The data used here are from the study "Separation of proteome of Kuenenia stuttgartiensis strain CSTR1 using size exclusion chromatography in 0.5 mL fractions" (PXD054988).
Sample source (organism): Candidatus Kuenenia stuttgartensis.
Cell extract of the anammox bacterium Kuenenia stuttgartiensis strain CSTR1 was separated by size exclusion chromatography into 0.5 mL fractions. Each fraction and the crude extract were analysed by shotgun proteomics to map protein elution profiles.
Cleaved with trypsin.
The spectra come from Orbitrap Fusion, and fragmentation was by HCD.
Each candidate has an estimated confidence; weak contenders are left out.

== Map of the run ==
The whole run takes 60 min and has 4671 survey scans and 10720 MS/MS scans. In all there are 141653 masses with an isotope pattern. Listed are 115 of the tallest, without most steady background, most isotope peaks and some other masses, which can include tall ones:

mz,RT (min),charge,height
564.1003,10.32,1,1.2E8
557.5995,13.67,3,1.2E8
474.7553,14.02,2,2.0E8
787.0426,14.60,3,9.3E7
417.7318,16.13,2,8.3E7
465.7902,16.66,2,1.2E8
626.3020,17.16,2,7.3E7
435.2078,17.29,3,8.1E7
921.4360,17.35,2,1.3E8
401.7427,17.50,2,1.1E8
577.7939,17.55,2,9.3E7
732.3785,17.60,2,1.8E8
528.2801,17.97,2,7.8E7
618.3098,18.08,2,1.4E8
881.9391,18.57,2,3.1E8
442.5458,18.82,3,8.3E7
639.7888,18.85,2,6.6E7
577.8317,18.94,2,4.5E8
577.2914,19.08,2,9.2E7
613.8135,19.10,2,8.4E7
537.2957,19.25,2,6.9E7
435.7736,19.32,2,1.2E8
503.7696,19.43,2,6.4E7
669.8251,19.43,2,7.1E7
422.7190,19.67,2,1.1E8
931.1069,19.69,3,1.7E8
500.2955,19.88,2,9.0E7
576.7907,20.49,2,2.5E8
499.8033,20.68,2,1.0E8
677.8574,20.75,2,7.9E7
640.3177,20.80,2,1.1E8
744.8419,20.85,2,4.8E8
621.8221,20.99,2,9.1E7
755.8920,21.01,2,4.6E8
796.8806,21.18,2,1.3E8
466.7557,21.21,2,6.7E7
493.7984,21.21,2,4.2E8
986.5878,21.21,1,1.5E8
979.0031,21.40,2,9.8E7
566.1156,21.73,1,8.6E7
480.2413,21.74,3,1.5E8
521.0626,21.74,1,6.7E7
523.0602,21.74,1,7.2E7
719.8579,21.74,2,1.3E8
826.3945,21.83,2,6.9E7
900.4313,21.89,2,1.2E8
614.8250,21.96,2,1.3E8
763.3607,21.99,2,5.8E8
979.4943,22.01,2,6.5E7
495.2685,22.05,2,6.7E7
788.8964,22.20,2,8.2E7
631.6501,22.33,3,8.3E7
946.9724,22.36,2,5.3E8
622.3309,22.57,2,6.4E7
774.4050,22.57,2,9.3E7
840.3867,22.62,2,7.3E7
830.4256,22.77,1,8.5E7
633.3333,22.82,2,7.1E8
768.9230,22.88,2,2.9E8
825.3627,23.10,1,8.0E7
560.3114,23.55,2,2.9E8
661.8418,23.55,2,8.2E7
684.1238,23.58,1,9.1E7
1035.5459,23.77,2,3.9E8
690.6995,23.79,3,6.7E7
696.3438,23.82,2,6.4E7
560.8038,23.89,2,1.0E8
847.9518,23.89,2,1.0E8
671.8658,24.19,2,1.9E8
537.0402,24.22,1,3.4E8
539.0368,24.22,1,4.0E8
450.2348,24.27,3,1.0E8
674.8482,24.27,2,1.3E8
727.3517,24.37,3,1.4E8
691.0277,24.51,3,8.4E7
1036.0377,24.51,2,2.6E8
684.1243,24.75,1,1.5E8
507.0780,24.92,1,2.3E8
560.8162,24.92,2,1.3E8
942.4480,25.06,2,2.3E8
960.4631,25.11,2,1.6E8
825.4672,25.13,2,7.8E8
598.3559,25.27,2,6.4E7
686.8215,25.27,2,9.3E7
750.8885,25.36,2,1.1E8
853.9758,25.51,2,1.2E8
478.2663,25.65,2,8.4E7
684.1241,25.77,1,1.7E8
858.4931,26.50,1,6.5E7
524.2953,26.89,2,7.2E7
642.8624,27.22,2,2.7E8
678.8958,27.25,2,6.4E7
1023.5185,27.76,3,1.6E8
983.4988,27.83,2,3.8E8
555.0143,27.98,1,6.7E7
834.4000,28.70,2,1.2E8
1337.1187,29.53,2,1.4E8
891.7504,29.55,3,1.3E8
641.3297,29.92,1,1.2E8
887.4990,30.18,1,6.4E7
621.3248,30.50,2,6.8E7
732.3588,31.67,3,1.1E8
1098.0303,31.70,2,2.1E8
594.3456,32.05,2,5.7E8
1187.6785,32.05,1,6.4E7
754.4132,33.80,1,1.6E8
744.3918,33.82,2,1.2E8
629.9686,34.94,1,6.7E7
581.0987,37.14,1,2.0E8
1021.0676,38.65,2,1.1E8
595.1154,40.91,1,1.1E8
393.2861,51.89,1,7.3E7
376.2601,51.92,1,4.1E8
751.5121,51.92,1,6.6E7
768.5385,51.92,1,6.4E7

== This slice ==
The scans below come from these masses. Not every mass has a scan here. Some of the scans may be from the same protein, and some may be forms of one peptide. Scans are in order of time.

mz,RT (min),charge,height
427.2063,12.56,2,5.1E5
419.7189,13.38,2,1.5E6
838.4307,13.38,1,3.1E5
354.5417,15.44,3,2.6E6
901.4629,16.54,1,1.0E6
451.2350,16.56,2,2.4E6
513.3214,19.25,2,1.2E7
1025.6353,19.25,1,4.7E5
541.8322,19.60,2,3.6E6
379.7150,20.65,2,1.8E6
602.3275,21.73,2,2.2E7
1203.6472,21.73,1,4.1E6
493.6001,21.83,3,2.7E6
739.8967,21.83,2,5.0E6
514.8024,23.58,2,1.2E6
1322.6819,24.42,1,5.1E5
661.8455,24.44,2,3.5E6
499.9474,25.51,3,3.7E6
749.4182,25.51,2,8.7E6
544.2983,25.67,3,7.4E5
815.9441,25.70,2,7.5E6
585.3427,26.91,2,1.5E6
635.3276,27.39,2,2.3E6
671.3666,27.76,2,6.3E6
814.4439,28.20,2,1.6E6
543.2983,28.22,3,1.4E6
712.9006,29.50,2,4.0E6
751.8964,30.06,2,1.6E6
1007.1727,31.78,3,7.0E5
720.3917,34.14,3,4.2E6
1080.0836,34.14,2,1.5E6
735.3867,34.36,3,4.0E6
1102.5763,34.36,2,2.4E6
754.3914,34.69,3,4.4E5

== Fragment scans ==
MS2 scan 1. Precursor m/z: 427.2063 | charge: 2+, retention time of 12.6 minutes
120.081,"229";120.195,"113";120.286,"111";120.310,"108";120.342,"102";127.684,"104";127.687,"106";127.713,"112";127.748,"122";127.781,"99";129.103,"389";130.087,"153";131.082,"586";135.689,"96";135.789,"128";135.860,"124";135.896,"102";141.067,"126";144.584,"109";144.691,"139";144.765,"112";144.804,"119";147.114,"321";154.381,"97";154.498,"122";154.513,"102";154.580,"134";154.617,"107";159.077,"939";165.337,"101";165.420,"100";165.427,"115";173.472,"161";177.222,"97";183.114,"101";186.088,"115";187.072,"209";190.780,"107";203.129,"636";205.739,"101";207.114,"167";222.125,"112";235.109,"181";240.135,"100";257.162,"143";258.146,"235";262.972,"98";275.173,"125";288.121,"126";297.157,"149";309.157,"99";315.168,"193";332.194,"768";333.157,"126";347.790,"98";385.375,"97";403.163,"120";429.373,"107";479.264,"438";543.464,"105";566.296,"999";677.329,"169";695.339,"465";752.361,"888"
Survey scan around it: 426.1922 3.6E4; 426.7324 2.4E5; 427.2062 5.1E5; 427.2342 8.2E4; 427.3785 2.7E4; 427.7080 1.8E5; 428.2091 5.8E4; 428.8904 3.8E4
Best candidate: TGESFGQK
ID confidence: 0.99
Protein: DNA-directed RNA polymerase subunit beta (rpoB, Q1Q128, Kuenenia stuttgartiensis)
What each peak is: immonium F at 120.081, y1-H2O at 129.103, y1-NH3 at 130.087, a2 at 131.082, b2-H2O at 141.067, y1 at 147.114, b2 at 159.077, internal GQ at 186.088, internal GE at 187.072, internal SF-CO at 207.114, internal SF at 235.109, y4 2+ at 240.135, y2-H2O at 257.162, y2-NH3 at 258.146, y2 at 275.173, b3 at 288.121, y3-NH3 at 315.168, y3 at 332.194, internal FGQ at 333.157, y4 at 479.264, y5 at 566.296, y6-H2O at 677.329, y6 at 695.339, y7 at 752.361

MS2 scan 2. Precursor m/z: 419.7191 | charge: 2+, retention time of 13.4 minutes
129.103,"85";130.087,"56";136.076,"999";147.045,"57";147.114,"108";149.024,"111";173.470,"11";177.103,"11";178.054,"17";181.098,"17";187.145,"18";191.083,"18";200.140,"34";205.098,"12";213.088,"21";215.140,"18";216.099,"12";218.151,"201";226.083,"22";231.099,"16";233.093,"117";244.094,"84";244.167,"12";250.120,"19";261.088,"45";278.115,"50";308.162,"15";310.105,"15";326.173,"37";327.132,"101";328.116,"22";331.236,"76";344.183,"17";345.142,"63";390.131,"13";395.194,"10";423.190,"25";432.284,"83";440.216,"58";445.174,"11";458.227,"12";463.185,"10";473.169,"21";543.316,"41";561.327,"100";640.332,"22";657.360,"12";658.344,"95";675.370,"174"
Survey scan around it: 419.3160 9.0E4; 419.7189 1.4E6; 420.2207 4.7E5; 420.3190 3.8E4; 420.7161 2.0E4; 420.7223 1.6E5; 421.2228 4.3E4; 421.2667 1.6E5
Best candidate: YNETIAK
ID confidence: 0.99
Protein: DNA-directed RNA polymerase subunit beta (rpoB, Q1Q128, Kuenenia stuttgartiensis)
What each peak is: y1-H2O at 129.103, y1-NH3 at 130.087, immonium Y at 136.076, y1 at 147.114, internal TI-CO at 187.145, y2-H2O at 200.140, internal ET-H2O at 213.088, internal TI at 215.140, internal NE-CO at 216.099, y2 at 218.151, internal NE-H2O at 226.083, internal ET at 231.099, internal NE at 244.094, a2 at 250.120, b2-NH3 at 261.088, b2 at 278.115, internal ETI-H2O at 326.173, internal NET-H2O at 327.132, y3 at 331.236, internal ETI at 344.183, internal NET at 345.142, b3-NH3 at 390.131, y4 at 432.284, internal NETI at 458.227, y5-H2O at 543.316, y5 at 561.327, y6-H2O at 657.360, y6-NH3 at 658.344, y6 at 675.370

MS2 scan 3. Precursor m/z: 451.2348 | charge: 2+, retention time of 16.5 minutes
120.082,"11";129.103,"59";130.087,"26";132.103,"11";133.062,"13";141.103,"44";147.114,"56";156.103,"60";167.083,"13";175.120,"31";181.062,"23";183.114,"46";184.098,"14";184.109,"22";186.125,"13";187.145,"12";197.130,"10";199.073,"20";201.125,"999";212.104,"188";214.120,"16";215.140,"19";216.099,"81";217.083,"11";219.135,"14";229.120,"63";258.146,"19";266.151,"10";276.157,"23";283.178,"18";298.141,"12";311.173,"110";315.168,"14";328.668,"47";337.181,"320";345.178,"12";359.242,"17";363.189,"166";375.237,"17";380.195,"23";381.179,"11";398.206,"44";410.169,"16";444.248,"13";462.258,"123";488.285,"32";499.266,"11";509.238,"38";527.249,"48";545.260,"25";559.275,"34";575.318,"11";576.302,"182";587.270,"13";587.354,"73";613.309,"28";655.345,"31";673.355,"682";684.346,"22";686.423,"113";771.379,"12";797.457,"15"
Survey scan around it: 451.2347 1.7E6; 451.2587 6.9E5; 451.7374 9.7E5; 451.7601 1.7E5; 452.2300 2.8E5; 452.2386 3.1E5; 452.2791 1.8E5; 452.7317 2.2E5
Best candidate: DIPNVSEK
ID confidence: 0.95
Protein: DNA-directed RNA polymerase subunit beta (rpoB, Q1Q128, Kuenenia stuttgartiensis)
What each peak is: y1-H2O at 129.103, y1-NH3 at 130.087, y1 at 147.114, internal PN-CO at 184.109, internal NV-CO at 186.125, internal SE-H2O at 199.073, a2 at 201.125, internal PN at 212.104, internal NV at 214.120, internal SE at 217.083, b2 at 229.120, y2-H2O at 258.146, y2 at 276.157, internal PNV at 311.173, y6-NH3 2+ at 328.668, y6 2+ at 337.181, y3-H2O at 345.178, y3 at 363.189, internal PNVS at 398.206, y4-H2O at 444.248, y4 at 462.258, internal PNVSE at 527.249, y5-NH3 at 559.275, y5 at 576.302, y6-H2O at 655.345, y6 at 673.355

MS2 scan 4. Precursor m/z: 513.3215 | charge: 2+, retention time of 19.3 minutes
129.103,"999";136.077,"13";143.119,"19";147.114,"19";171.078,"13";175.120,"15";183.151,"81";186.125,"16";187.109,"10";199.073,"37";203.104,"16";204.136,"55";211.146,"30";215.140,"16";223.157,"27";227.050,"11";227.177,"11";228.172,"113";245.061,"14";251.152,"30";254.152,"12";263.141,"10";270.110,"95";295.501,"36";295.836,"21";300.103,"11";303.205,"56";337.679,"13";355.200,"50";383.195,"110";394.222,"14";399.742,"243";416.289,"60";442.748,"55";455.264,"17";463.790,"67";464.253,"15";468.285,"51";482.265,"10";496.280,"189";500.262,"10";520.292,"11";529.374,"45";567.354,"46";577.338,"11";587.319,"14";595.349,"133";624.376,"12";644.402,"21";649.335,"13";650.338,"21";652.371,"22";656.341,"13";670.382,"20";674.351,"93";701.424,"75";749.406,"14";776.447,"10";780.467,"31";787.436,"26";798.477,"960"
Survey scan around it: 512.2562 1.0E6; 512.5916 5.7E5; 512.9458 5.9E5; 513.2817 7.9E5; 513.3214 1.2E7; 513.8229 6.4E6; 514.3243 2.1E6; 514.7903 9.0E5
Best candidate: VKPGDILVGK
ID confidence: 0.99
Protein: DNA-directed RNA polymerase subunit beta (rpoB, Q1Q128, Kuenenia stuttgartiensis)
What each peak is: y1-H2O at 129.103, y1 at 147.114, y2-H2O at 186.125, y2-NH3 at 187.109, y2 at 204.136, b2-NH3 at 211.146, internal IL at 227.177, b2 at 228.172, internal PGD at 270.110, y3 at 303.205, internal PGDI at 383.195, y8 2+ at 399.742, y4 at 416.289, y9 2+ at 463.790, internal PGDIL at 496.280, y5 at 529.374, internal PGDILV at 595.349, y6 at 644.402, y7 at 701.424, y8-H2O at 780.467, y8 at 798.477

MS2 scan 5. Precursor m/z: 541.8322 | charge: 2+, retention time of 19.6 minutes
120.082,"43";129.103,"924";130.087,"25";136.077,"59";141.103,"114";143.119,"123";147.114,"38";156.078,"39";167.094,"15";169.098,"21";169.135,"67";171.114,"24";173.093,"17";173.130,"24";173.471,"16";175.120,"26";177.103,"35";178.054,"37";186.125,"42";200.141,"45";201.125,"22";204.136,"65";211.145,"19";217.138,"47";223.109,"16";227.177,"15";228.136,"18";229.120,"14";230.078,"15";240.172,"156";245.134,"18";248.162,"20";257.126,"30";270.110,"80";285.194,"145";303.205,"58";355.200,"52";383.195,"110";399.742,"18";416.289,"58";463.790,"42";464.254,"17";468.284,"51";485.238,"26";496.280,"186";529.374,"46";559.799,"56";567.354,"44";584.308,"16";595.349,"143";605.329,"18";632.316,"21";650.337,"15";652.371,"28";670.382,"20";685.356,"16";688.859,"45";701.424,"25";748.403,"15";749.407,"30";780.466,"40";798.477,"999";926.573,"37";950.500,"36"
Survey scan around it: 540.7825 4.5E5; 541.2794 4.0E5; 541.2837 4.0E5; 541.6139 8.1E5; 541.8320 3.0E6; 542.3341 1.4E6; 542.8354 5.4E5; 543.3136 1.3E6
Compared with scan 4, this peptide measures about 57.02 Da heavier. The peaks in common include scan 4's y2, y3, y4, y5, y7, y8, y8 2+ and y9 2+. Shifted by that mass: that scan's b2 to 285.194.
Best candidate: (+57.02)-VKPGDILVGK
ID confidence: 0.90
Protein: DNA-directed RNA polymerase subunit beta (rpoB, Q1Q128, Kuenenia stuttgartiensis)
What each peak is: a1 at 129.103, y1-NH3 at 130.087, y1 at 147.114, y2-H2O at 186.125, internal DI-CO at 201.125, y2 at 204.136, internal IL at 227.177, internal DI at 229.120, internal PGD at 270.110, b2 at 285.194, y3 at 303.205, internal PGDI at 383.195, y8 2+ at 399.742, y4 at 416.289, y9 2+ at 463.790, internal PGDIL at 496.280, y5 at 529.374, internal PGDILV at 595.349, y7 at 701.424, b7 at 780.466, y8 at 798.477, y9 at 926.573

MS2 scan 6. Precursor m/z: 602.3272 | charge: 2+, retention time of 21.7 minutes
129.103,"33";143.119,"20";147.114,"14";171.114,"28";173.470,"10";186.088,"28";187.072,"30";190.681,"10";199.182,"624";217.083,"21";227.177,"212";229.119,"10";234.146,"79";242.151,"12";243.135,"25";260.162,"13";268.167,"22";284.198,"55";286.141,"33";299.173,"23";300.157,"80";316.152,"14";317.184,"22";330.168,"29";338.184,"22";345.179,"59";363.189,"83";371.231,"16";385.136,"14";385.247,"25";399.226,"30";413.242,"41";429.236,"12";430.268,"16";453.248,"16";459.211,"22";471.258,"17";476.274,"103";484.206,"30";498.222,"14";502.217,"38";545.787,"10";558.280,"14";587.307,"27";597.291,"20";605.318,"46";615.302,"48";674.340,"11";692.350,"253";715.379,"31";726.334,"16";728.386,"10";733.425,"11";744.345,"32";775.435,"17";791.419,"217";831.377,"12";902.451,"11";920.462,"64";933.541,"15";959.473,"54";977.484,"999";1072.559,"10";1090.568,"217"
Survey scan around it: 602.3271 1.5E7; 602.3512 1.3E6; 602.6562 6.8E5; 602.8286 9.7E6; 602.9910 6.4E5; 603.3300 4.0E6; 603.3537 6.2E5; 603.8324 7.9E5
Best candidate: ILGEVSEIESK
ID confidence: 0.99
Protein: DNA-directed RNA polymerase subunit beta (rpoB, Q1Q128, Kuenenia stuttgartiensis)
What each peak is: y1-H2O at 129.103, internal LG-CO at 143.119, y1 at 147.114, internal LG at 171.114, internal GE at 187.072, a2 at 199.182, internal SE at 217.083, b2 at 227.177, internal EV at 229.119, y2 at 234.146, internal EI at 243.135, b3 at 284.198, internal GEV at 286.141, internal LGE at 300.157, internal EVS at 316.152, internal SEI at 330.168, y3-H2O at 345.179, y3 at 363.189, a4 at 385.247, internal LGEV at 399.226, b4 at 413.242, internal VSEI at 429.236, internal SEIE at 459.211, y4 at 476.274, y10 2+ at 545.787, y5-H2O at 587.307, y5 at 605.318, y6-H2O at 674.340, y6 at 692.350, b7 at 728.386, y7 at 791.419, y8-H2O at 902.451, y8 at 920.462, y9-H2O at 959.473, y9 at 977.484, y10-H2O at 1072.559, y10 at 1090.568

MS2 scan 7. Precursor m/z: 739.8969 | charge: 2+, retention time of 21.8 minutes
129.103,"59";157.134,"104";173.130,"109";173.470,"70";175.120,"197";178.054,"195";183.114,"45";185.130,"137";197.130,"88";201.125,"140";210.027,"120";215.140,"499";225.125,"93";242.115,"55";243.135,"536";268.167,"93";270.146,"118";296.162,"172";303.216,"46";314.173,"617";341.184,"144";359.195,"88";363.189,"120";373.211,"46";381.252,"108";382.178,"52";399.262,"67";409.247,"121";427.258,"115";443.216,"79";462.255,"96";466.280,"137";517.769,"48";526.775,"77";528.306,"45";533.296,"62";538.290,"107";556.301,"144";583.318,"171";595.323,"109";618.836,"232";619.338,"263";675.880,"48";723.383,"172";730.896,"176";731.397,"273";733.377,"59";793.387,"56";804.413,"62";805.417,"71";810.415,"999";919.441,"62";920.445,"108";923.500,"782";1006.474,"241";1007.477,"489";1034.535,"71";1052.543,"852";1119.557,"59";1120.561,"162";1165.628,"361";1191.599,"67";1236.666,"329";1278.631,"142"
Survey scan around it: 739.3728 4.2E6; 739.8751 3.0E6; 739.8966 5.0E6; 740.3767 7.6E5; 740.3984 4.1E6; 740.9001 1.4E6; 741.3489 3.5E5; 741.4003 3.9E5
Best candidate: ELALEISQEYKR
ID confidence: 0.99
Protein: DNA-directed RNA polymerase subunit beta (rpoB, Q1Q128, Kuenenia stuttgartiensis)
What each peak is: internal LA-CO at 157.134, internal IS-CO at 173.130, y1 at 175.120, internal IS-H2O at 183.114, internal LA at 185.130, internal IS at 201.125, a2 at 215.140, b2-H2O at 225.125, b2 at 243.135, b3-H2O at 296.162, y2 at 303.216, b3 at 314.173, a4 at 399.262, b4-H2O at 409.247, b4 at 427.258, y7 2+ at 462.255, y3 at 466.280, y8-H2O 2+ at 517.769, y8 2+ at 526.775, a5 at 528.306, b5-H2O at 538.290, b5 at 556.301, y9 2+ at 583.318, y4 at 595.323, y10 2+ at 618.836, y10 2+ 13C at 619.338, y5 at 723.383, precursor-H2O 2+ at 730.896, precursor-H2O 2+ 13C at 731.397, y6-NH3 at 793.387, y6 at 810.415, y7 at 923.500, y8-H2O at 1034.535, y8 at 1052.543, y9 at 1165.628, y10 at 1236.666

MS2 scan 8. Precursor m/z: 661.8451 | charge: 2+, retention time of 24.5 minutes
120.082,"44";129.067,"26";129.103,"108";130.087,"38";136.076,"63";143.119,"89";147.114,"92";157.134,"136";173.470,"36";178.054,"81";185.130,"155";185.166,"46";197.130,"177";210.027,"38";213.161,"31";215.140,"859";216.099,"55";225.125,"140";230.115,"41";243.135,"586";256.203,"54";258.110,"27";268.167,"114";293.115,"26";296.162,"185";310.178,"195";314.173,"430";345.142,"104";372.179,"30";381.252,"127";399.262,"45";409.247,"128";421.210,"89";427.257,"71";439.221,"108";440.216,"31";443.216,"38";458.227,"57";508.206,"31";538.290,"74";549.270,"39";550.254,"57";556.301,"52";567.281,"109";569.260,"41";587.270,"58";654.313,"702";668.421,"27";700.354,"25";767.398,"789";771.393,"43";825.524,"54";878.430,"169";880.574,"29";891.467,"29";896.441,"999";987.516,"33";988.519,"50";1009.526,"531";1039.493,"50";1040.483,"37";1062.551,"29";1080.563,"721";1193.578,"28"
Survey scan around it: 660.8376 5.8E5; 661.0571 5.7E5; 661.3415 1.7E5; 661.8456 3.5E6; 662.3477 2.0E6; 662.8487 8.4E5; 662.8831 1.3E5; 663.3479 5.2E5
Against scan 7, the neutral mass is about 156.10 Da lighter. The peaks in common include scan 7's b2, b3, b4 and b5. Moved by the same mass: scan 7's y2 to 147.114 (y1 here), y3 to 310.178 (y2 here), y4 to 439.221 (y3 here), y5 to 567.281 (y4 here), y6 to 654.313 (y5 here).
Best candidate: ELALEISQEYK
ID confidence: 0.99
Protein: DNA-directed RNA polymerase subunit beta (rpoB, Q1Q128, Kuenenia stuttgartiensis)
What each peak is: y1-H2O at 129.103, y1-NH3 at 130.087, immonium Y at 136.076, y1 at 147.114, internal LA-CO at 157.134, internal LA at 185.130, a2 at 215.140, internal SQ at 216.099, b2-H2O at 225.125, internal QE-CO at 230.115, b2 at 243.135, internal QE at 258.110, internal EY at 293.115, b3-H2O at 296.162, y2 at 310.178, b3 at 314.173, internal SQE at 345.142, a4 at 399.262, b4-H2O at 409.247, y3-H2O at 421.210, b4 at 427.257, y3 at 439.221, y7-NH3 2+ at 440.216, internal EISQ at 458.227, internal SQEY at 508.206, b5-H2O at 538.290, y4-H2O at 549.270, y4-NH3 at 550.254, b5 at 556.301, y4 at 567.281, y5 at 654.313, y6 at 767.398, y7-H2O at 878.430, y7 at 896.441, y8 at 1009.526, y9-H2O at 1062.551, y9 at 1080.563

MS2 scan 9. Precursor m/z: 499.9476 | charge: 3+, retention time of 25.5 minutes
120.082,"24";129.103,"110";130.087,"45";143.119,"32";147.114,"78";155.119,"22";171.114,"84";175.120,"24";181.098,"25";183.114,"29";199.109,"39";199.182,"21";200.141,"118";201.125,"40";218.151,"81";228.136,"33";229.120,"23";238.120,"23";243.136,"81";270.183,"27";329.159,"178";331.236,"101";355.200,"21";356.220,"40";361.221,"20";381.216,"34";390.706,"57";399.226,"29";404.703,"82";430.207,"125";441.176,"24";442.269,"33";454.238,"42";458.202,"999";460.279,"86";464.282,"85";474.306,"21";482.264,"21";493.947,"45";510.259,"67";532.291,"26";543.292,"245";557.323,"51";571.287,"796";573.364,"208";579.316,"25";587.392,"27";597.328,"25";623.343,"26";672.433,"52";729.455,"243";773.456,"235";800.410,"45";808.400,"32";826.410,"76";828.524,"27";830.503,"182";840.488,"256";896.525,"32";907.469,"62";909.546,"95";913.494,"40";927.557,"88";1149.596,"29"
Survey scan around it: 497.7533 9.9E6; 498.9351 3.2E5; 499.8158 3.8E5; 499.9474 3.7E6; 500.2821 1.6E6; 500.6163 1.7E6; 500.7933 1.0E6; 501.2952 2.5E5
Best candidate: RGDELPTGVLELAK
ID confidence: 0.99
Protein: DNA-directed RNA polymerase subunit beta (rpoB, Q1Q128, Kuenenia stuttgartiensis)
What each peak is: y1-H2O at 129.103, y1-NH3 at 130.087, y1 at 147.114, internal PT-CO at 171.114, internal PT-H2O at 181.098, internal PT at 199.109, y2-H2O at 200.141, y2-NH3 at 201.125, y2 at 218.151, internal EL at 243.136, internal GVL at 270.183, b3 at 329.159, y3 at 331.236, internal PTGV at 355.200, internal LEL at 356.220, internal GVLE at 399.226, b8-H2O 2+ at 404.703, a4 at 430.207, b4-NH3 at 441.176, y4-H2O at 442.269, b9-H2O 2+ at 454.238, b4 at 458.202, y4 at 460.279, y9 2+ at 464.282, precursor-H2O 3+ at 493.947, a5 at 543.292, b5 at 571.287, y5 at 573.364, internal PTGVLE at 597.328, y6 at 672.433, y7 at 729.455, b8-H2O at 808.400, b8 at 826.410, y8 at 830.503, b9-H2O at 907.469, y9-H2O at 909.546, y9 at 927.557, b11-H2O at 1149.596

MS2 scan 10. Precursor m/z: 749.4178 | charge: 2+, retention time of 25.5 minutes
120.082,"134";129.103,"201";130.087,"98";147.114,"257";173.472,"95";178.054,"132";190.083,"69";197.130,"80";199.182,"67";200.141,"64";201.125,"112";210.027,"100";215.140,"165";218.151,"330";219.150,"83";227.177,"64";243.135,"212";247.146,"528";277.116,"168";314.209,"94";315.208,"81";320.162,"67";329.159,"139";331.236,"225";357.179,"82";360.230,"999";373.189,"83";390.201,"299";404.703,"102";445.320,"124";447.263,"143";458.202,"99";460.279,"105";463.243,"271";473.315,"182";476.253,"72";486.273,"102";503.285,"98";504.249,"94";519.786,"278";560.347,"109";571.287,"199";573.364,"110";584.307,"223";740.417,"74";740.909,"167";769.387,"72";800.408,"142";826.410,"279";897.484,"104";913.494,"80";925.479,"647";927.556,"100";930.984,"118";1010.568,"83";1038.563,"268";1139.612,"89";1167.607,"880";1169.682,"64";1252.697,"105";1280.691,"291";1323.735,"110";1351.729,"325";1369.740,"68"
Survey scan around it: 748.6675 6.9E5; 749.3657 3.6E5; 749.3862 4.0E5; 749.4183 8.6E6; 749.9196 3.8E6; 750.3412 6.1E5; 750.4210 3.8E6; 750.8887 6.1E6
Same neutral mass as scan 9, in a different charge state and at about the same time. The peaks in common include that scan's b5, b8, y1, y2, y3, y4, y5 and y9.
Best candidate: RGDELPTGVLELAK
ID confidence: 0.99
Protein: DNA-directed RNA polymerase subunit beta (rpoB, Q1Q128, Kuenenia stuttgartiensis)
What each peak is: y1-H2O at 129.103, y1-NH3 at 130.087, y1 at 147.114, y2-H2O at 200.141, y2-NH3 at 201.125, internal EL-CO at 215.140, y2 at 218.151, internal EL at 243.135, y3-NH3 at 314.209, b3 at 329.159, y3 at 331.236, b8-H2O 2+ at 404.703, b4 at 458.202, y4 at 460.279, b9 2+ at 463.243, b10 2+ at 519.786, b5 at 571.287, y5 at 573.364, b11 2+ at 584.307, precursor-H2O 2+ at 740.417, precursor-NH3 2+ at 740.909, b7 at 769.387, b8 at 826.410, a9 at 897.484, b9 at 925.479, y9 at 927.556, a10 at 1010.568, b10 at 1038.563, a11 at 1139.612, b11 at 1167.607, y11 at 1169.682, a12 at 1252.697, b12 at 1280.691, a13 at 1323.735, b13 at 1351.729

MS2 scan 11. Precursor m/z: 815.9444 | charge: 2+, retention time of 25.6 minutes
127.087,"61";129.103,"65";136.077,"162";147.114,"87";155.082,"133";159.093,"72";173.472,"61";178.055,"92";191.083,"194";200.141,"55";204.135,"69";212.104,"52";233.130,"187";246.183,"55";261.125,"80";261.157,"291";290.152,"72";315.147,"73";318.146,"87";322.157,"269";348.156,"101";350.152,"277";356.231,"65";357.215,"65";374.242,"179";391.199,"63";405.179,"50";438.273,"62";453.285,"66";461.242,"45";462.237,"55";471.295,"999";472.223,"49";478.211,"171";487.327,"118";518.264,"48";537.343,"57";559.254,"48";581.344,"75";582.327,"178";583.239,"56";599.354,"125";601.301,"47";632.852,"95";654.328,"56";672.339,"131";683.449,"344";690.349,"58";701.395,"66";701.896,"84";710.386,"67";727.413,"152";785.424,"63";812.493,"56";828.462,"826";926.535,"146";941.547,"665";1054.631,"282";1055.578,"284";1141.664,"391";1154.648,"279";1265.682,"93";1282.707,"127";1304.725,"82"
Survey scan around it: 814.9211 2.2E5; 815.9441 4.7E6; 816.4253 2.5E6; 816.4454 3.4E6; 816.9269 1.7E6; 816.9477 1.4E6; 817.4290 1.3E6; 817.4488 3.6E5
Best candidate: ATGPYSLITQQPLGGK
ID confidence: 0.99
Protein: DNA-directed RNA polymerase subunit beta (rpoB, Q1Q128, Kuenenia stuttgartiensis)
What each peak is: y1-H2O at 129.103, immonium Y at 136.077, y1 at 147.114, b2-H2O at 155.082, y2 at 204.135, b3-H2O at 212.104, internal PY-CO at 233.130, internal PY at 261.125, y3 at 261.157, internal GPY at 318.146, internal PYS at 348.156, y4-H2O at 356.231, y4-NH3 at 357.215, y4 at 374.242, internal GPYS at 405.179, internal PYSL at 461.242, y5 at 471.295, b5-H2O at 472.223, b6-H2O at 559.254, y6-NH3 at 582.327, y6 at 599.354, b7-H2O at 672.339, b7 at 690.349, y13 2+ at 701.395, y13 2+ 13C at 701.896, y7-NH3 at 710.386, y7 at 727.413, b8-H2O at 785.424, y8 at 828.462, y9 at 941.547, y10 at 1054.631, y11 at 1141.664, y12 at 1304.725

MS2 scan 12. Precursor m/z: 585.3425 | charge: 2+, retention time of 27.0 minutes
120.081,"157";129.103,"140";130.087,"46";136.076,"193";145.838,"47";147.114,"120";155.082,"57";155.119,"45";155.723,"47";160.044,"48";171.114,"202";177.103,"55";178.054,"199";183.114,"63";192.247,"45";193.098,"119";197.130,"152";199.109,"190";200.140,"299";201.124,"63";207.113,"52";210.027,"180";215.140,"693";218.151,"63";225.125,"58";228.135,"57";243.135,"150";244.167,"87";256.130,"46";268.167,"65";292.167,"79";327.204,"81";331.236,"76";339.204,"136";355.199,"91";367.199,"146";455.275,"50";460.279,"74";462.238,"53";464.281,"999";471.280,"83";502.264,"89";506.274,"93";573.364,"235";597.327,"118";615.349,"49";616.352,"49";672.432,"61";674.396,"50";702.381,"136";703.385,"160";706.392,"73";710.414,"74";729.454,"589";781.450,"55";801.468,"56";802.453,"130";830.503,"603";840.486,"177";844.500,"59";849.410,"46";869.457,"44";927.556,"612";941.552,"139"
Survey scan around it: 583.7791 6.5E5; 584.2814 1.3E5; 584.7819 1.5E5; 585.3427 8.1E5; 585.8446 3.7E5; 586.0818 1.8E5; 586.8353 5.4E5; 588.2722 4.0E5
Relative to scan 9, the neutral mass is about 328.15 Da lighter. The peaks in common include scan 9's y3, y4, y5, y6, y7, y8, y9 and y9 2+. Shifted by that mass: scan 9's b5 to 243.135 (b2 here).
Best candidate: ELPTGVLELAK
ID confidence: 0.99
Protein: DNA-directed RNA polymerase subunit beta (rpoB, Q1Q128, Kuenenia stuttgartiensis)
What each peak is: y1-H2O at 129.103, y1-NH3 at 130.087, y1 at 147.114, internal PT-CO at 171.114, internal PT at 199.109, y2-H2O at 200.140, y2-NH3 at 201.124, a2 at 215.140, y2 at 218.151, b2-H2O at 225.125, b2 at 243.135, internal PTG at 256.130, y3 at 331.236, internal PTGV at 355.199, y9-H2O 2+ at 455.275, y4 at 460.279, y9 2+ at 464.281, y5 at 573.364, b6 at 597.327, y6 at 672.432, b7 at 710.414, y7 at 729.454, y8 at 830.503, y9 at 927.556

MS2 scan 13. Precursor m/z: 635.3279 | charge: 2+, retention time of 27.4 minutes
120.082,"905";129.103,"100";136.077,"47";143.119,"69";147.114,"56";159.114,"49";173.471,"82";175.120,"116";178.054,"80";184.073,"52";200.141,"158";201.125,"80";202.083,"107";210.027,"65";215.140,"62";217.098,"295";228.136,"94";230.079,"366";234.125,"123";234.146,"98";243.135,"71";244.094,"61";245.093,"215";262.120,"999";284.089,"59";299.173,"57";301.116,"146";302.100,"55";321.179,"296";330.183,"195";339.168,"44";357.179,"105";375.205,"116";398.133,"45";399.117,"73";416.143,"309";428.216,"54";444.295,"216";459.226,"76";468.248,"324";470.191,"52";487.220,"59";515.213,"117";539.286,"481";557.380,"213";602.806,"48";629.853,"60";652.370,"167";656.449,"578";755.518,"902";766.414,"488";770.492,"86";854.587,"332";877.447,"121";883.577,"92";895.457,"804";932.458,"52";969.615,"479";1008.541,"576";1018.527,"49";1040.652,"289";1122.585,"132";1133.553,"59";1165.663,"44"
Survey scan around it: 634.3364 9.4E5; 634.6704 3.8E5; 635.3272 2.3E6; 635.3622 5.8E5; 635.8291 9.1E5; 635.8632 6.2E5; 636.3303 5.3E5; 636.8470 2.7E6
Best candidate: FNIENIAFSSK
ID confidence: 0.99
Protein: DNA-directed RNA polymerase subunit beta (rpoB, Q1Q128, Kuenenia stuttgartiensis)
What each peak is: immonium F at 120.082, y1-H2O at 129.103, y1 at 147.114, internal NI-CO at 200.141, internal IE-CO at 215.140, internal NI at 228.136, a2 at 234.125, y2 at 234.146, internal IE at 243.135, internal EN at 244.094, b2-NH3 at 245.093, b2 at 262.120, internal NIA at 299.173, y3 at 321.179, internal NIE-H2O at 339.168, internal NIE at 357.179, b3 at 375.205, internal ENIA at 428.216, y4 at 468.248, b4-NH3 at 487.220, y5 at 539.286, y6 at 652.370, y7 at 766.414, y8-H2O at 877.447, y8 at 895.457, b8-NH3 at 932.458, y9 at 1008.541, y10 at 1122.585

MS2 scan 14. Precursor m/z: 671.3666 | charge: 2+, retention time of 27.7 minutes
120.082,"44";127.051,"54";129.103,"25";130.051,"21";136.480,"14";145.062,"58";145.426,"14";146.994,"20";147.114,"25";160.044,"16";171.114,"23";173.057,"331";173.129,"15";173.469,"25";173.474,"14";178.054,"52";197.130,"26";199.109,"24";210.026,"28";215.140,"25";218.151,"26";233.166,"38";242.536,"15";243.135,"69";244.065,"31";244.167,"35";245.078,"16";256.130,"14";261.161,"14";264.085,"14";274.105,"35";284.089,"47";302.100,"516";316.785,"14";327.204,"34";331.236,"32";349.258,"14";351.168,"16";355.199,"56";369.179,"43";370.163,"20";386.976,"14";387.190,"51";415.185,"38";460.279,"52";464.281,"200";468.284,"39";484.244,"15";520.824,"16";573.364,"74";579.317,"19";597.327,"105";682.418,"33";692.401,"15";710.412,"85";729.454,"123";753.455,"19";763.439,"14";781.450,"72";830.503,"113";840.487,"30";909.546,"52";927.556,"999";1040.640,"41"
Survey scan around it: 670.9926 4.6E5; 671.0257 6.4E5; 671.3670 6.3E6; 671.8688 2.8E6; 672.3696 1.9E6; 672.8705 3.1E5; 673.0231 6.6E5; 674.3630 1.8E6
Compared with scan 9, the neutral mass is about 156.10 Da lighter. The peaks in common include scan 9's y2, y3, y4, y5, y7, y8, y9 and y9 2+. Shifted by that mass: scan 9's b3 to 173.057 (b2 here), b4 to 302.100 (b3 here), b5 to 415.185 (b4 here).
Best candidate: GDELPTGVLELAK
ID confidence: 0.99
Protein: DNA-directed RNA polymerase subunit beta (rpoB, Q1Q128, Kuenenia stuttgartiensis)
What each peak is: y1-H2O at 129.103, a2 at 145.062, y1 at 147.114, internal PT-CO at 171.114, b2 at 173.057, internal PT at 199.109, internal EL-CO at 215.140, y2 at 218.151, internal EL at 243.135, internal DE at 245.078, internal PTG at 256.130, a3 at 274.105, b3-H2O at 284.089, b3 at 302.100, y3 at 331.236, internal PTGV at 355.199, a4 at 387.190, b4 at 415.185, y4 at 460.279, y9 2+ at 464.281, internal PTGVL at 468.284, y10 2+ at 520.824, y5 at 573.364, internal PTGVLE at 597.327, y7 at 729.454, y8 at 830.503, y9-H2O at 909.546, y9 at 927.556, y10 at 1040.640

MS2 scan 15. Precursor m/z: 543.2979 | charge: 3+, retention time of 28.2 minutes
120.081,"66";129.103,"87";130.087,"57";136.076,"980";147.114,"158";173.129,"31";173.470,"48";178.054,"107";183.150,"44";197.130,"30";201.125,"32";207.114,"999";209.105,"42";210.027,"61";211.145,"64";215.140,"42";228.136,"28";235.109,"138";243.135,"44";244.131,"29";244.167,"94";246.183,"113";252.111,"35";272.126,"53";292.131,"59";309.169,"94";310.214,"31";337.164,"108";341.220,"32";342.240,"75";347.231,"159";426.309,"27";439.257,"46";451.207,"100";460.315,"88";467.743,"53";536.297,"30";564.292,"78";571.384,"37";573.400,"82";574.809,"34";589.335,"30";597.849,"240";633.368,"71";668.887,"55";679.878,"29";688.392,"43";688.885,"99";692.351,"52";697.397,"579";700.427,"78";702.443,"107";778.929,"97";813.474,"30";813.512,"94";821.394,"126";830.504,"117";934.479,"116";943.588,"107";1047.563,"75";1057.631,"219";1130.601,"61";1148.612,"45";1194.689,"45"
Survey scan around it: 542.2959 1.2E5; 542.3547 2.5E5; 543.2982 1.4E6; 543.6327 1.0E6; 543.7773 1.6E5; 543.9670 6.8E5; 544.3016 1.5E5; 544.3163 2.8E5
Best candidate: AYGAAHNLQELLTVK
ID confidence: 0.99
Protein: DNA-directed RNA polymerase subunit beta (rpoB, Q1Q128, Kuenenia stuttgartiensis)
What each peak is: y1-H2O at 129.103, y1-NH3 at 130.087, immonium Y at 136.076, y1 at 147.114, internal TV-CO at 173.129, internal LT-H2O at 197.130, internal TV at 201.125, a2 at 207.114, internal AH at 209.105, internal LT at 215.140, internal NL at 228.136, b2 at 235.109, internal EL at 243.135, y2 at 246.183, internal HN at 252.111, b3 at 292.131, internal GAAH at 337.164, y3 at 347.231, y4 at 460.315, y5 at 573.400, y10-NH3 2+ at 589.335, y10 2+ at 597.849, y11 2+ at 633.368, y12 2+ at 668.887, y13-H2O 2+ at 688.392, y13-NH3 2+ at 688.885, y13 2+ at 697.397, y6 at 702.443, y14 2+ at 778.929, y7-NH3 at 813.474, y7 at 830.504, y8 at 943.588, y9 at 1057.631, y10 at 1194.689

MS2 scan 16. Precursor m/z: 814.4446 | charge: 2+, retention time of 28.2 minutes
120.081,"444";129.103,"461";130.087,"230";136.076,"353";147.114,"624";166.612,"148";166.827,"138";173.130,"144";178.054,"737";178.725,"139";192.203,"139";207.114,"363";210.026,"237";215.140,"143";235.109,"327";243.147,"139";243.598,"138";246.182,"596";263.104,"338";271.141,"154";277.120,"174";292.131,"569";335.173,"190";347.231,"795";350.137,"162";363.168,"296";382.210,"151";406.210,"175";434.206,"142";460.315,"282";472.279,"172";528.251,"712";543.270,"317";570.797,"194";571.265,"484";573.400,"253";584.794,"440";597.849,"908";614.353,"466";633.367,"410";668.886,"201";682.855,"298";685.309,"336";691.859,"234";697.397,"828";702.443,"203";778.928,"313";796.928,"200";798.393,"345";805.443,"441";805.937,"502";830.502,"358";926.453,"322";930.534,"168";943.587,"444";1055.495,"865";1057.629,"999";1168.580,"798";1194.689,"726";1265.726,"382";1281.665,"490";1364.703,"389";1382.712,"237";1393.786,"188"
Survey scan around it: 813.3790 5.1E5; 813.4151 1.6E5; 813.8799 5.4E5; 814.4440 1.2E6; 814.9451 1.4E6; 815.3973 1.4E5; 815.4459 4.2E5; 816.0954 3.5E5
The same neutral mass as scan 15, at another charge and at about the same time. Shared peaks include scan 15's y8, y9, y10, y10 2+, y11 2+, y12 2+, y13 2+ and y14 2+.
Best candidate: AYGAAHNLQELLTVK
ID confidence: 0.99
Protein: DNA-directed RNA polymerase subunit beta (rpoB, Q1Q128, Kuenenia stuttgartiensis)
What each peak is: y1-H2O at 129.103, y1-NH3 at 130.087, immonium Y at 136.076, y1 at 147.114, a2 at 207.114, internal LT at 215.140, b2 at 235.109, y2 at 246.182, b3 at 292.131, a4 at 335.173, y3 at 347.231, b4 at 363.168, a5 at 406.210, b5 at 434.206, y4 at 460.315, b10 2+ at 528.251, a6 at 543.270, b6 at 571.265, y5 at 573.400, b11 2+ at 584.794, y10 2+ at 597.849, y11 2+ at 633.367, y12 2+ at 668.886, b13-H2O 2+ at 682.855, b7 at 685.309, b13 2+ at 691.859, y13 2+ at 697.397, y6 at 702.443, y14 2+ at 778.928, b8 at 798.393, precursor-H2O 2+ at 805.443, precursor-NH3 2+ at 805.937, y7 at 830.502, b9 at 926.453, y8 at 943.587, b10 at 1055.495, y9 at 1057.629, b11 at 1168.580, y10 at 1194.689, y11 at 1265.726, b12 at 1281.665, b13-H2O at 1364.703, b13 at 1382.712, y13 at 1393.786

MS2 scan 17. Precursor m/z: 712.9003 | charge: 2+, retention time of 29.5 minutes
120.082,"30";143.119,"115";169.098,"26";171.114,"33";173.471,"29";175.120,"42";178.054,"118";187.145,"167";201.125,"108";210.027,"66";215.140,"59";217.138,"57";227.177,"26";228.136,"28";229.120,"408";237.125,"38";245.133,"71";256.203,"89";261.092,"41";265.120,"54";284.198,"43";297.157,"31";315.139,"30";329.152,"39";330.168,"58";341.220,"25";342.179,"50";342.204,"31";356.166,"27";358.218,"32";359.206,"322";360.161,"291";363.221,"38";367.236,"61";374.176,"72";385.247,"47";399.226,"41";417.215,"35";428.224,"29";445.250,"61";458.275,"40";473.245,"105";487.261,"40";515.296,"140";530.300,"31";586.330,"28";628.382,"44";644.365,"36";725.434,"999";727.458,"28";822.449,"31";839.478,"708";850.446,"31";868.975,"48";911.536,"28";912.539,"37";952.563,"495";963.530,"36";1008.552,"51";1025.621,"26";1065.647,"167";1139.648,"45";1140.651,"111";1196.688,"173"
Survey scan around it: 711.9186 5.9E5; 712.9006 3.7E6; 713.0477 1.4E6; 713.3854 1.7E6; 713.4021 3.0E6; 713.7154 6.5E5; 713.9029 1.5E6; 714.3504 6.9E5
Best candidate: VEMLLNPLGVPSR
ID confidence: 0.99
Protein: DNA-directed RNA polymerase subunit beta (rpoB, Q1Q128, Kuenenia stuttgartiensis)
What each peak is: internal LG-CO at 143.119, internal LG at 171.114, y1 at 175.120, a2 at 201.125, internal ML-CO at 217.138, internal LL at 227.177, internal LN at 228.136, b2 at 229.120, internal ML at 245.133, internal EM at 261.092, internal LLN at 341.220, y3-NH3 at 342.179, internal EML-H2O at 356.166, internal MLL at 358.218, y3 at 359.206, b3 at 360.161, y7 2+ at 363.221, internal PLGV at 367.236, internal EML at 374.176, a4 at 445.250, y4 at 458.275, b4 at 473.245, internal EMLL at 487.261, y5 at 515.296, b5 at 586.330, y6 at 628.382, y7 at 725.434, y8-NH3 at 822.449, y8 at 839.478, y9 at 952.563, y10 at 1065.647, y11 at 1196.688

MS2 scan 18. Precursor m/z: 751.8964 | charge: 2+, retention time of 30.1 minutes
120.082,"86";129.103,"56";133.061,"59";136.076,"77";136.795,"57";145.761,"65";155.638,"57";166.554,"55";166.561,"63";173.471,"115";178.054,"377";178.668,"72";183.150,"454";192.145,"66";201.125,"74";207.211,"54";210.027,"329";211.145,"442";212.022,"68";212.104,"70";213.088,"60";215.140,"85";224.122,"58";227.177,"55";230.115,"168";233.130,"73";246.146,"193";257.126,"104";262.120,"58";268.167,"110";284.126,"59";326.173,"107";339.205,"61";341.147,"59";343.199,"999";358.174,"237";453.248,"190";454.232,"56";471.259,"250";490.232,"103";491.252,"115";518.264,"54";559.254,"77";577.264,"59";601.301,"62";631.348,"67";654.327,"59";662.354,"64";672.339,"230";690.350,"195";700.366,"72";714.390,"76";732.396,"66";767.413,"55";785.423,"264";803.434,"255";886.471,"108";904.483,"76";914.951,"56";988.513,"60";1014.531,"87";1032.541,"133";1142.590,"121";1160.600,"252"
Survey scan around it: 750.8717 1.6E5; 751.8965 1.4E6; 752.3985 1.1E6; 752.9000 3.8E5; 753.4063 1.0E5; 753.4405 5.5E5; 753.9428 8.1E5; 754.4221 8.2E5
Compared with scan 11, the neutral mass is about 128.10 Da lighter. Recurring here: scan 11's b7. Moved by the same mass: that scan's y3 to 133.061 (y2 here), y4 to 246.146 (y3 here), y5 to 343.199 (y4 here), y6 to 471.259 (y5 here), y8 to 700.366 (y7 here).
Best candidate: ATGPYSLITQQPLGG
ID confidence: 0.99
Protein: DNA-directed RNA polymerase subunit beta (rpoB, Q1Q128, Kuenenia stuttgartiensis)
What each peak is: y2 at 133.061, immonium Y at 136.076, internal PL-CO at 183.150, internal SL at 201.125, internal PL at 211.145, b3-H2O at 212.104, internal IT at 215.140, internal LI at 227.177, b3 at 230.115, y3 at 246.146, internal QQ at 257.126, internal PLG at 268.167, internal QPL at 339.205, y4 at 343.199, internal TQQ at 358.174, y5-NH3 at 454.232, y5 at 471.259, b5 at 490.232, b6-H2O at 559.254, b6 at 577.264, a7 at 662.354, b7-H2O at 672.339, b7 at 690.350, y7 at 700.366, b8-H2O at 785.423, b8 at 803.434, b9-H2O at 886.471, b9 at 904.483, b10-H2O at 1014.531, b10 at 1032.541, b11-H2O at 1142.590, b11 at 1160.600

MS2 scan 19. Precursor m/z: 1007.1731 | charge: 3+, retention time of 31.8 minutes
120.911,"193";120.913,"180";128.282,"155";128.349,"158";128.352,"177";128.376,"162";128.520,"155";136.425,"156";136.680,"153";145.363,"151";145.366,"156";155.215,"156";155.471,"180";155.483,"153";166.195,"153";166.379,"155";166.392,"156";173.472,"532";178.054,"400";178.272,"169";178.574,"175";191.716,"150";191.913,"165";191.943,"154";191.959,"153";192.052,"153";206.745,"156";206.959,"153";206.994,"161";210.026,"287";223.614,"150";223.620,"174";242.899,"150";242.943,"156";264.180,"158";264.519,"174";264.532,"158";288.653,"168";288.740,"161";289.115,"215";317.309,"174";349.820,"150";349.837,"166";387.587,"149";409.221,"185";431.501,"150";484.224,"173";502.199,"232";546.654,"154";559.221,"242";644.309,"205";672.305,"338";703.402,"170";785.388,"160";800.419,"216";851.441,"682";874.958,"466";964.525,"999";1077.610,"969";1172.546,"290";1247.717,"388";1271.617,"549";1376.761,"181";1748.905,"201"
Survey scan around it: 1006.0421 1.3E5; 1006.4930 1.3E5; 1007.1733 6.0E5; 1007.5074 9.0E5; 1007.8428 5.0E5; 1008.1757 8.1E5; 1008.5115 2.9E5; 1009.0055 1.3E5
Best candidate: AGEDVKNESLEVPSGMEGIIINTQVFSR
ID confidence: 0.90
Protein: DNA-directed RNA polymerase subunit beta (rpoB, Q1Q128, Kuenenia stuttgartiensis)
What each peak is: y3 at 409.221, internal PSGME at 502.199, internal PSGMEG at 559.221, y7 at 851.441, y16 2+ at 874.958, y8 at 964.525, y9 at 1077.610, b11 at 1172.546, y11 at 1247.717, b12 at 1271.617, y12 at 1376.761, y16 at 1748.905

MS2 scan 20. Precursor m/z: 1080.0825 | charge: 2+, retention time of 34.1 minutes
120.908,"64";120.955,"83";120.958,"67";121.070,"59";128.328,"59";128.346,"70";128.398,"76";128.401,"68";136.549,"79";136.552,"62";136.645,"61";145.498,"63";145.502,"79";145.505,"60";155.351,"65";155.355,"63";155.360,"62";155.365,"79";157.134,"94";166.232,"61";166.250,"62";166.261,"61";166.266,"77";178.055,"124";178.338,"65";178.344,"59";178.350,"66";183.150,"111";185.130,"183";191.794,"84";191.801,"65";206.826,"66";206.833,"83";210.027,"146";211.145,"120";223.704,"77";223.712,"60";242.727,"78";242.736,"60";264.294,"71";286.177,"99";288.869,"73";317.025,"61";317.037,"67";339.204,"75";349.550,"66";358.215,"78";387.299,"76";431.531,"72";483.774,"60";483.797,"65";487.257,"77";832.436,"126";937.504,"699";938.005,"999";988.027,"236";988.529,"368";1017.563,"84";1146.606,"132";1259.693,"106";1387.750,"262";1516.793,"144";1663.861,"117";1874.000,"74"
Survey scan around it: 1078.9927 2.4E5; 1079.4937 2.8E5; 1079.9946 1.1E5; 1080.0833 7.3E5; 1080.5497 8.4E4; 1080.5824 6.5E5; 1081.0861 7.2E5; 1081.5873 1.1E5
Best candidate: AITPIFEGALEEEIRETLK
ID confidence: 0.90
Protein: DNA-directed RNA polymerase subunit beta (rpoB, Q1Q128, Kuenenia stuttgartiensis)
What each peak is: a2 at 157.134, b2 at 185.130, b3 at 286.177, internal PIF at 358.215, internal PIFE at 487.257, y14 2+ at 832.436, y16 2+ at 937.504, y16 2+ 13C at 938.005, y17 2+ at 988.027, y17 2+ 13C at 988.529, y8 at 1017.563, y9 at 1146.606, y10 at 1259.693, y12 at 1387.750, y13 at 1516.793, y14 at 1663.861, y16 at 1874.000

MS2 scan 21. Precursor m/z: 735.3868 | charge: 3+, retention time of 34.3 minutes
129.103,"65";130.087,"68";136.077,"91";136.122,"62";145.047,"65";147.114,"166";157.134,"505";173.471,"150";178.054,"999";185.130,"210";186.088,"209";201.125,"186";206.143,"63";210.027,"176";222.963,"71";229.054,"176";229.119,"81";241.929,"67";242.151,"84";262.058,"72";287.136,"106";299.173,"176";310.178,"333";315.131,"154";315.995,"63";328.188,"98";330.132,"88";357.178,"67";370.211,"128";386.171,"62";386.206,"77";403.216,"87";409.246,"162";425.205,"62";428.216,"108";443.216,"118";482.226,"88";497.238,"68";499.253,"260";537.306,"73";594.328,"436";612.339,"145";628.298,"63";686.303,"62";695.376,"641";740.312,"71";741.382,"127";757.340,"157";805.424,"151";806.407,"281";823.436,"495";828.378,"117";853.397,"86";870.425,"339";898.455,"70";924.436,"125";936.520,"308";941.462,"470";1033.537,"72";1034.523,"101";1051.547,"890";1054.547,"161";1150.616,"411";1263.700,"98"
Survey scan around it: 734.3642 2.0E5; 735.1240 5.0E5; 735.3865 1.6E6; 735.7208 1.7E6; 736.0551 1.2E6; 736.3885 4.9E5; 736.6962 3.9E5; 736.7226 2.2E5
Best candidate: AINAEIEEALVDIQTGQVYK
ID confidence: 0.99
Protein: DNA-directed RNA polymerase subunit beta (rpoB, Q1Q128, Kuenenia stuttgartiensis)
What each peak is: y1-H2O at 129.103, y1-NH3 at 130.087, immonium Y at 136.077, y1 at 147.114, a2 at 157.134, b2 at 185.130, internal NA at 186.088, internal DI-CO at 201.125, internal DI at 229.119, internal IQ at 242.151, internal QTG at 287.136, b3 at 299.173, y2 at 310.178, internal NAE at 315.131, internal LVD at 328.188, internal EEA at 330.132, internal DIQ at 357.178, b4 at 370.211, internal TGQV at 386.206, y7-H2O 2+ at 403.216, y3 at 409.246, internal INAE at 428.216, internal AEIE at 443.216, b5-NH3 at 482.226, b5 at 499.253, y4 at 537.306, y5 at 594.328, b6 at 612.339, y6 at 695.376, b7 at 741.382, y7-H2O at 805.424, y7-NH3 at 806.407, y7 at 823.436, b8-NH3 at 853.397, b8 at 870.425, b9-NH3 at 924.436, y8 at 936.520, b9 at 941.462, y9-H2O at 1033.537, y9-NH3 at 1034.523, y9 at 1051.547, b10 at 1054.547, y10 at 1150.616, y11 at 1263.700

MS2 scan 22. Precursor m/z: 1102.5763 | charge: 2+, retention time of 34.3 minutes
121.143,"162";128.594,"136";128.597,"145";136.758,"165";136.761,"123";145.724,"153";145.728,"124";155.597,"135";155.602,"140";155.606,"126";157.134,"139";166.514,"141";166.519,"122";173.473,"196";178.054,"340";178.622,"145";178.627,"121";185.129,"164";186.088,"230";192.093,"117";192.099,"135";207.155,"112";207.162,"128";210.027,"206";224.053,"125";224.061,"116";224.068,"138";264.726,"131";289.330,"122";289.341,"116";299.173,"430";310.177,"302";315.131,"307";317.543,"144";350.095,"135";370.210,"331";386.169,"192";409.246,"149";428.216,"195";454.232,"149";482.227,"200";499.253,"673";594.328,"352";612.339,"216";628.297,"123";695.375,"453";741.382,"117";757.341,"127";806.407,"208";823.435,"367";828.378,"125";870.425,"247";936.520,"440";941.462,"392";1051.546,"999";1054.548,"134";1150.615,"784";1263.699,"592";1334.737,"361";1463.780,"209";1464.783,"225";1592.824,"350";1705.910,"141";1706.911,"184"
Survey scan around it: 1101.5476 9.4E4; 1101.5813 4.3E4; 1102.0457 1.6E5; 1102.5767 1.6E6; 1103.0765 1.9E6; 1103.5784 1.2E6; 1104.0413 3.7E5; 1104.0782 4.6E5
The same neutral mass as scan 21, at another charge and at about the same time. Shared peaks include that scan's y3, y5, y6, y7, y8, y9, y10 and y11.
Best candidate: AINAEIEEALVDIQTGQVYK
ID confidence: 0.99
Protein: DNA-directed RNA polymerase subunit beta (rpoB, Q1Q128, Kuenenia stuttgartiensis)
What each peak is: a2 at 157.134, b2 at 185.129, internal NA at 186.088, b3 at 299.173, y2 at 310.177, internal NAE at 315.131, b4 at 370.210, y3 at 409.246, internal INAE at 428.216, b5-NH3 at 482.227, b5 at 499.253, y5 at 594.328, b6 at 612.339, y6 at 695.375, b7 at 741.382, y7-NH3 at 806.407, y7 at 823.435, b8 at 870.425, y8 at 936.520, b9 at 941.462, y9 at 1051.546, b10 at 1054.548, y10 at 1150.615, y11 at 1263.699, y12 at 1334.737, y13 at 1463.780, y13 13C at 1464.783, y14 at 1592.824, y15 at 1705.910, y15 13C at 1706.911

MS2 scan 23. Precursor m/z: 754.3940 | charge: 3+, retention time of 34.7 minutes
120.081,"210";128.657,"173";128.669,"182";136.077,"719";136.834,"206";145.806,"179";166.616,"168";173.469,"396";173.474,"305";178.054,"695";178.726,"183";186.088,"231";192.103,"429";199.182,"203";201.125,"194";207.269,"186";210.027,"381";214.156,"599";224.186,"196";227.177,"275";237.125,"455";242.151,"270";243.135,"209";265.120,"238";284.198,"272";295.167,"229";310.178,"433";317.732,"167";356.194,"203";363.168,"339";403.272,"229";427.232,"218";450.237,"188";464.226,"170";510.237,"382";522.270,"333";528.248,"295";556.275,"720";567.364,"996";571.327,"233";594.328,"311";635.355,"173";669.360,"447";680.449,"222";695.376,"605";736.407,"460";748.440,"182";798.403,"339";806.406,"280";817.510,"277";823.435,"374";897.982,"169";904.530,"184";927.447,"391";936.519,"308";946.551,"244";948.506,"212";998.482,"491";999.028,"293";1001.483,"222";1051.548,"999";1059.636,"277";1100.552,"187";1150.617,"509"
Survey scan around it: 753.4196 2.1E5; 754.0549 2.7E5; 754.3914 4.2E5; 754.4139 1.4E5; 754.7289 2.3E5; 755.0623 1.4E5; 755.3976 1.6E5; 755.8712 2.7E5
Compared with scan 21, the neutral mass is about 57.02 Da heavier. Shared peaks include scan 21's y2, y5, y6, y7, y8, y9 and y10. Shifted by that mass: scan 21's b2 to 242.151, b3 to 356.194, b4 to 427.232, b5 to 556.275, b6 to 669.360.
Best candidate: (+57.02)-AINAEIEEALVDIQTGQVYK
ID confidence: 0.70
Protein: DNA-directed RNA polymerase subunit beta (rpoB, Q1Q128, Kuenenia stuttgartiensis), if the peptide is right
What each peak is: immonium Y at 136.077, a2 at 214.156, b2 at 242.151, internal ALV at 284.198, y2 at 310.178, b3 at 356.194, b4 at 427.232, b5 at 556.275, y5 at 594.328, b6 at 669.360, y6 at 695.376, b7 at 798.403, y7-NH3 at 806.406, y7 at 823.435, b8 at 927.447, y8 at 936.519, b9 at 998.482, y9 at 1051.548, y10 at 1150.617

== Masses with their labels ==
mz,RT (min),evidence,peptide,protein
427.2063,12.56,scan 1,TGESFGQK,rpoB
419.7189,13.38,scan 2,YNETIAK,rpoB
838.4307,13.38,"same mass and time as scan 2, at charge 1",YNETIAK,rpoB
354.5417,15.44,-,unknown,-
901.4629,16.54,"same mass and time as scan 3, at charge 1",DIPNVSEK,rpoB
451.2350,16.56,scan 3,DIPNVSEK,rpoB
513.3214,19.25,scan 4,VKPGDILVGK,rpoB
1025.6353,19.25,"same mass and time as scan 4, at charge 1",VKPGDILVGK,rpoB
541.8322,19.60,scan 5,(+57.02)-VKPGDILVGK,rpoB
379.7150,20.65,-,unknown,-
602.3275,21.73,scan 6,ILGEVSEIESK,rpoB
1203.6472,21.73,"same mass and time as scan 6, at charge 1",ILGEVSEIESK,rpoB
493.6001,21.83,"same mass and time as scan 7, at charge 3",ELALEISQEYKR,rpoB
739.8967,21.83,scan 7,ELALEISQEYKR,rpoB
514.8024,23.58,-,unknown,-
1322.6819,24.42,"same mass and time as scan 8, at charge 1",ELALEISQEYK,rpoB
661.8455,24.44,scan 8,ELALEISQEYK,rpoB
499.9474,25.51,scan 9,RGDELPTGVLELAK,rpoB
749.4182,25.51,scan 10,RGDELPTGVLELAK,rpoB
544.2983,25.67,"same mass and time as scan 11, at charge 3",ATGPYSLITQQPLGGK,rpoB
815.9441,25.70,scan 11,ATGPYSLITQQPLGGK,rpoB
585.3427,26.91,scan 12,ELPTGVLELAK,rpoB
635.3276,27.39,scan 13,FNIENIAFSSK,rpoB
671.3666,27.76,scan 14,GDELPTGVLELAK,rpoB
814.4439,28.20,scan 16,AYGAAHNLQELLTVK,rpoB
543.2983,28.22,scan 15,AYGAAHNLQELLTVK,rpoB
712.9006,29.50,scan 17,VEMLLNPLGVPSR,rpoB
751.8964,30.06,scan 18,ATGPYSLITQQPLGG,rpoB
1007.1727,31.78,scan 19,AGEDVKNESLEVPSGMEGIIINTQVFSR,rpoB
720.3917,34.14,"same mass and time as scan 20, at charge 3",AITPIFEGALEEEIRETLK,rpoB
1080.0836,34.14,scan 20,AITPIFEGALEEEIRETLK,rpoB
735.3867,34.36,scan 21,AINAEIEEALVDIQTGQVYK,rpoB
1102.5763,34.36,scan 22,AINAEIEEALVDIQTGQVYK,rpoB
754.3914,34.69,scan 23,(+57.02)-AINAEIEEALVDIQTGQVYK (uncertain),"rpoB, if the peptide is right"

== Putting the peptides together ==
- Scans 1, 2, 3, 4, 5, 6, 7, 8, 9, 10, 11, 12, 13, 14, 15, 16, 17, 18, 19, 20, 21 and 22: 18 peptides of DNA-directed RNA polymerase subunit beta (rpoB, Q1Q128, Kuenenia stuttgartiensis). These scans cover residues 774-781, 798-807, 830-857, 869-886, 894-913, 930-940, 944-955, 973-986, 1029-1041, 1063-1081, 1098-1105, 1128-1143 and 1161-1175 of its 1230 residues. Scan 23 may belong here too.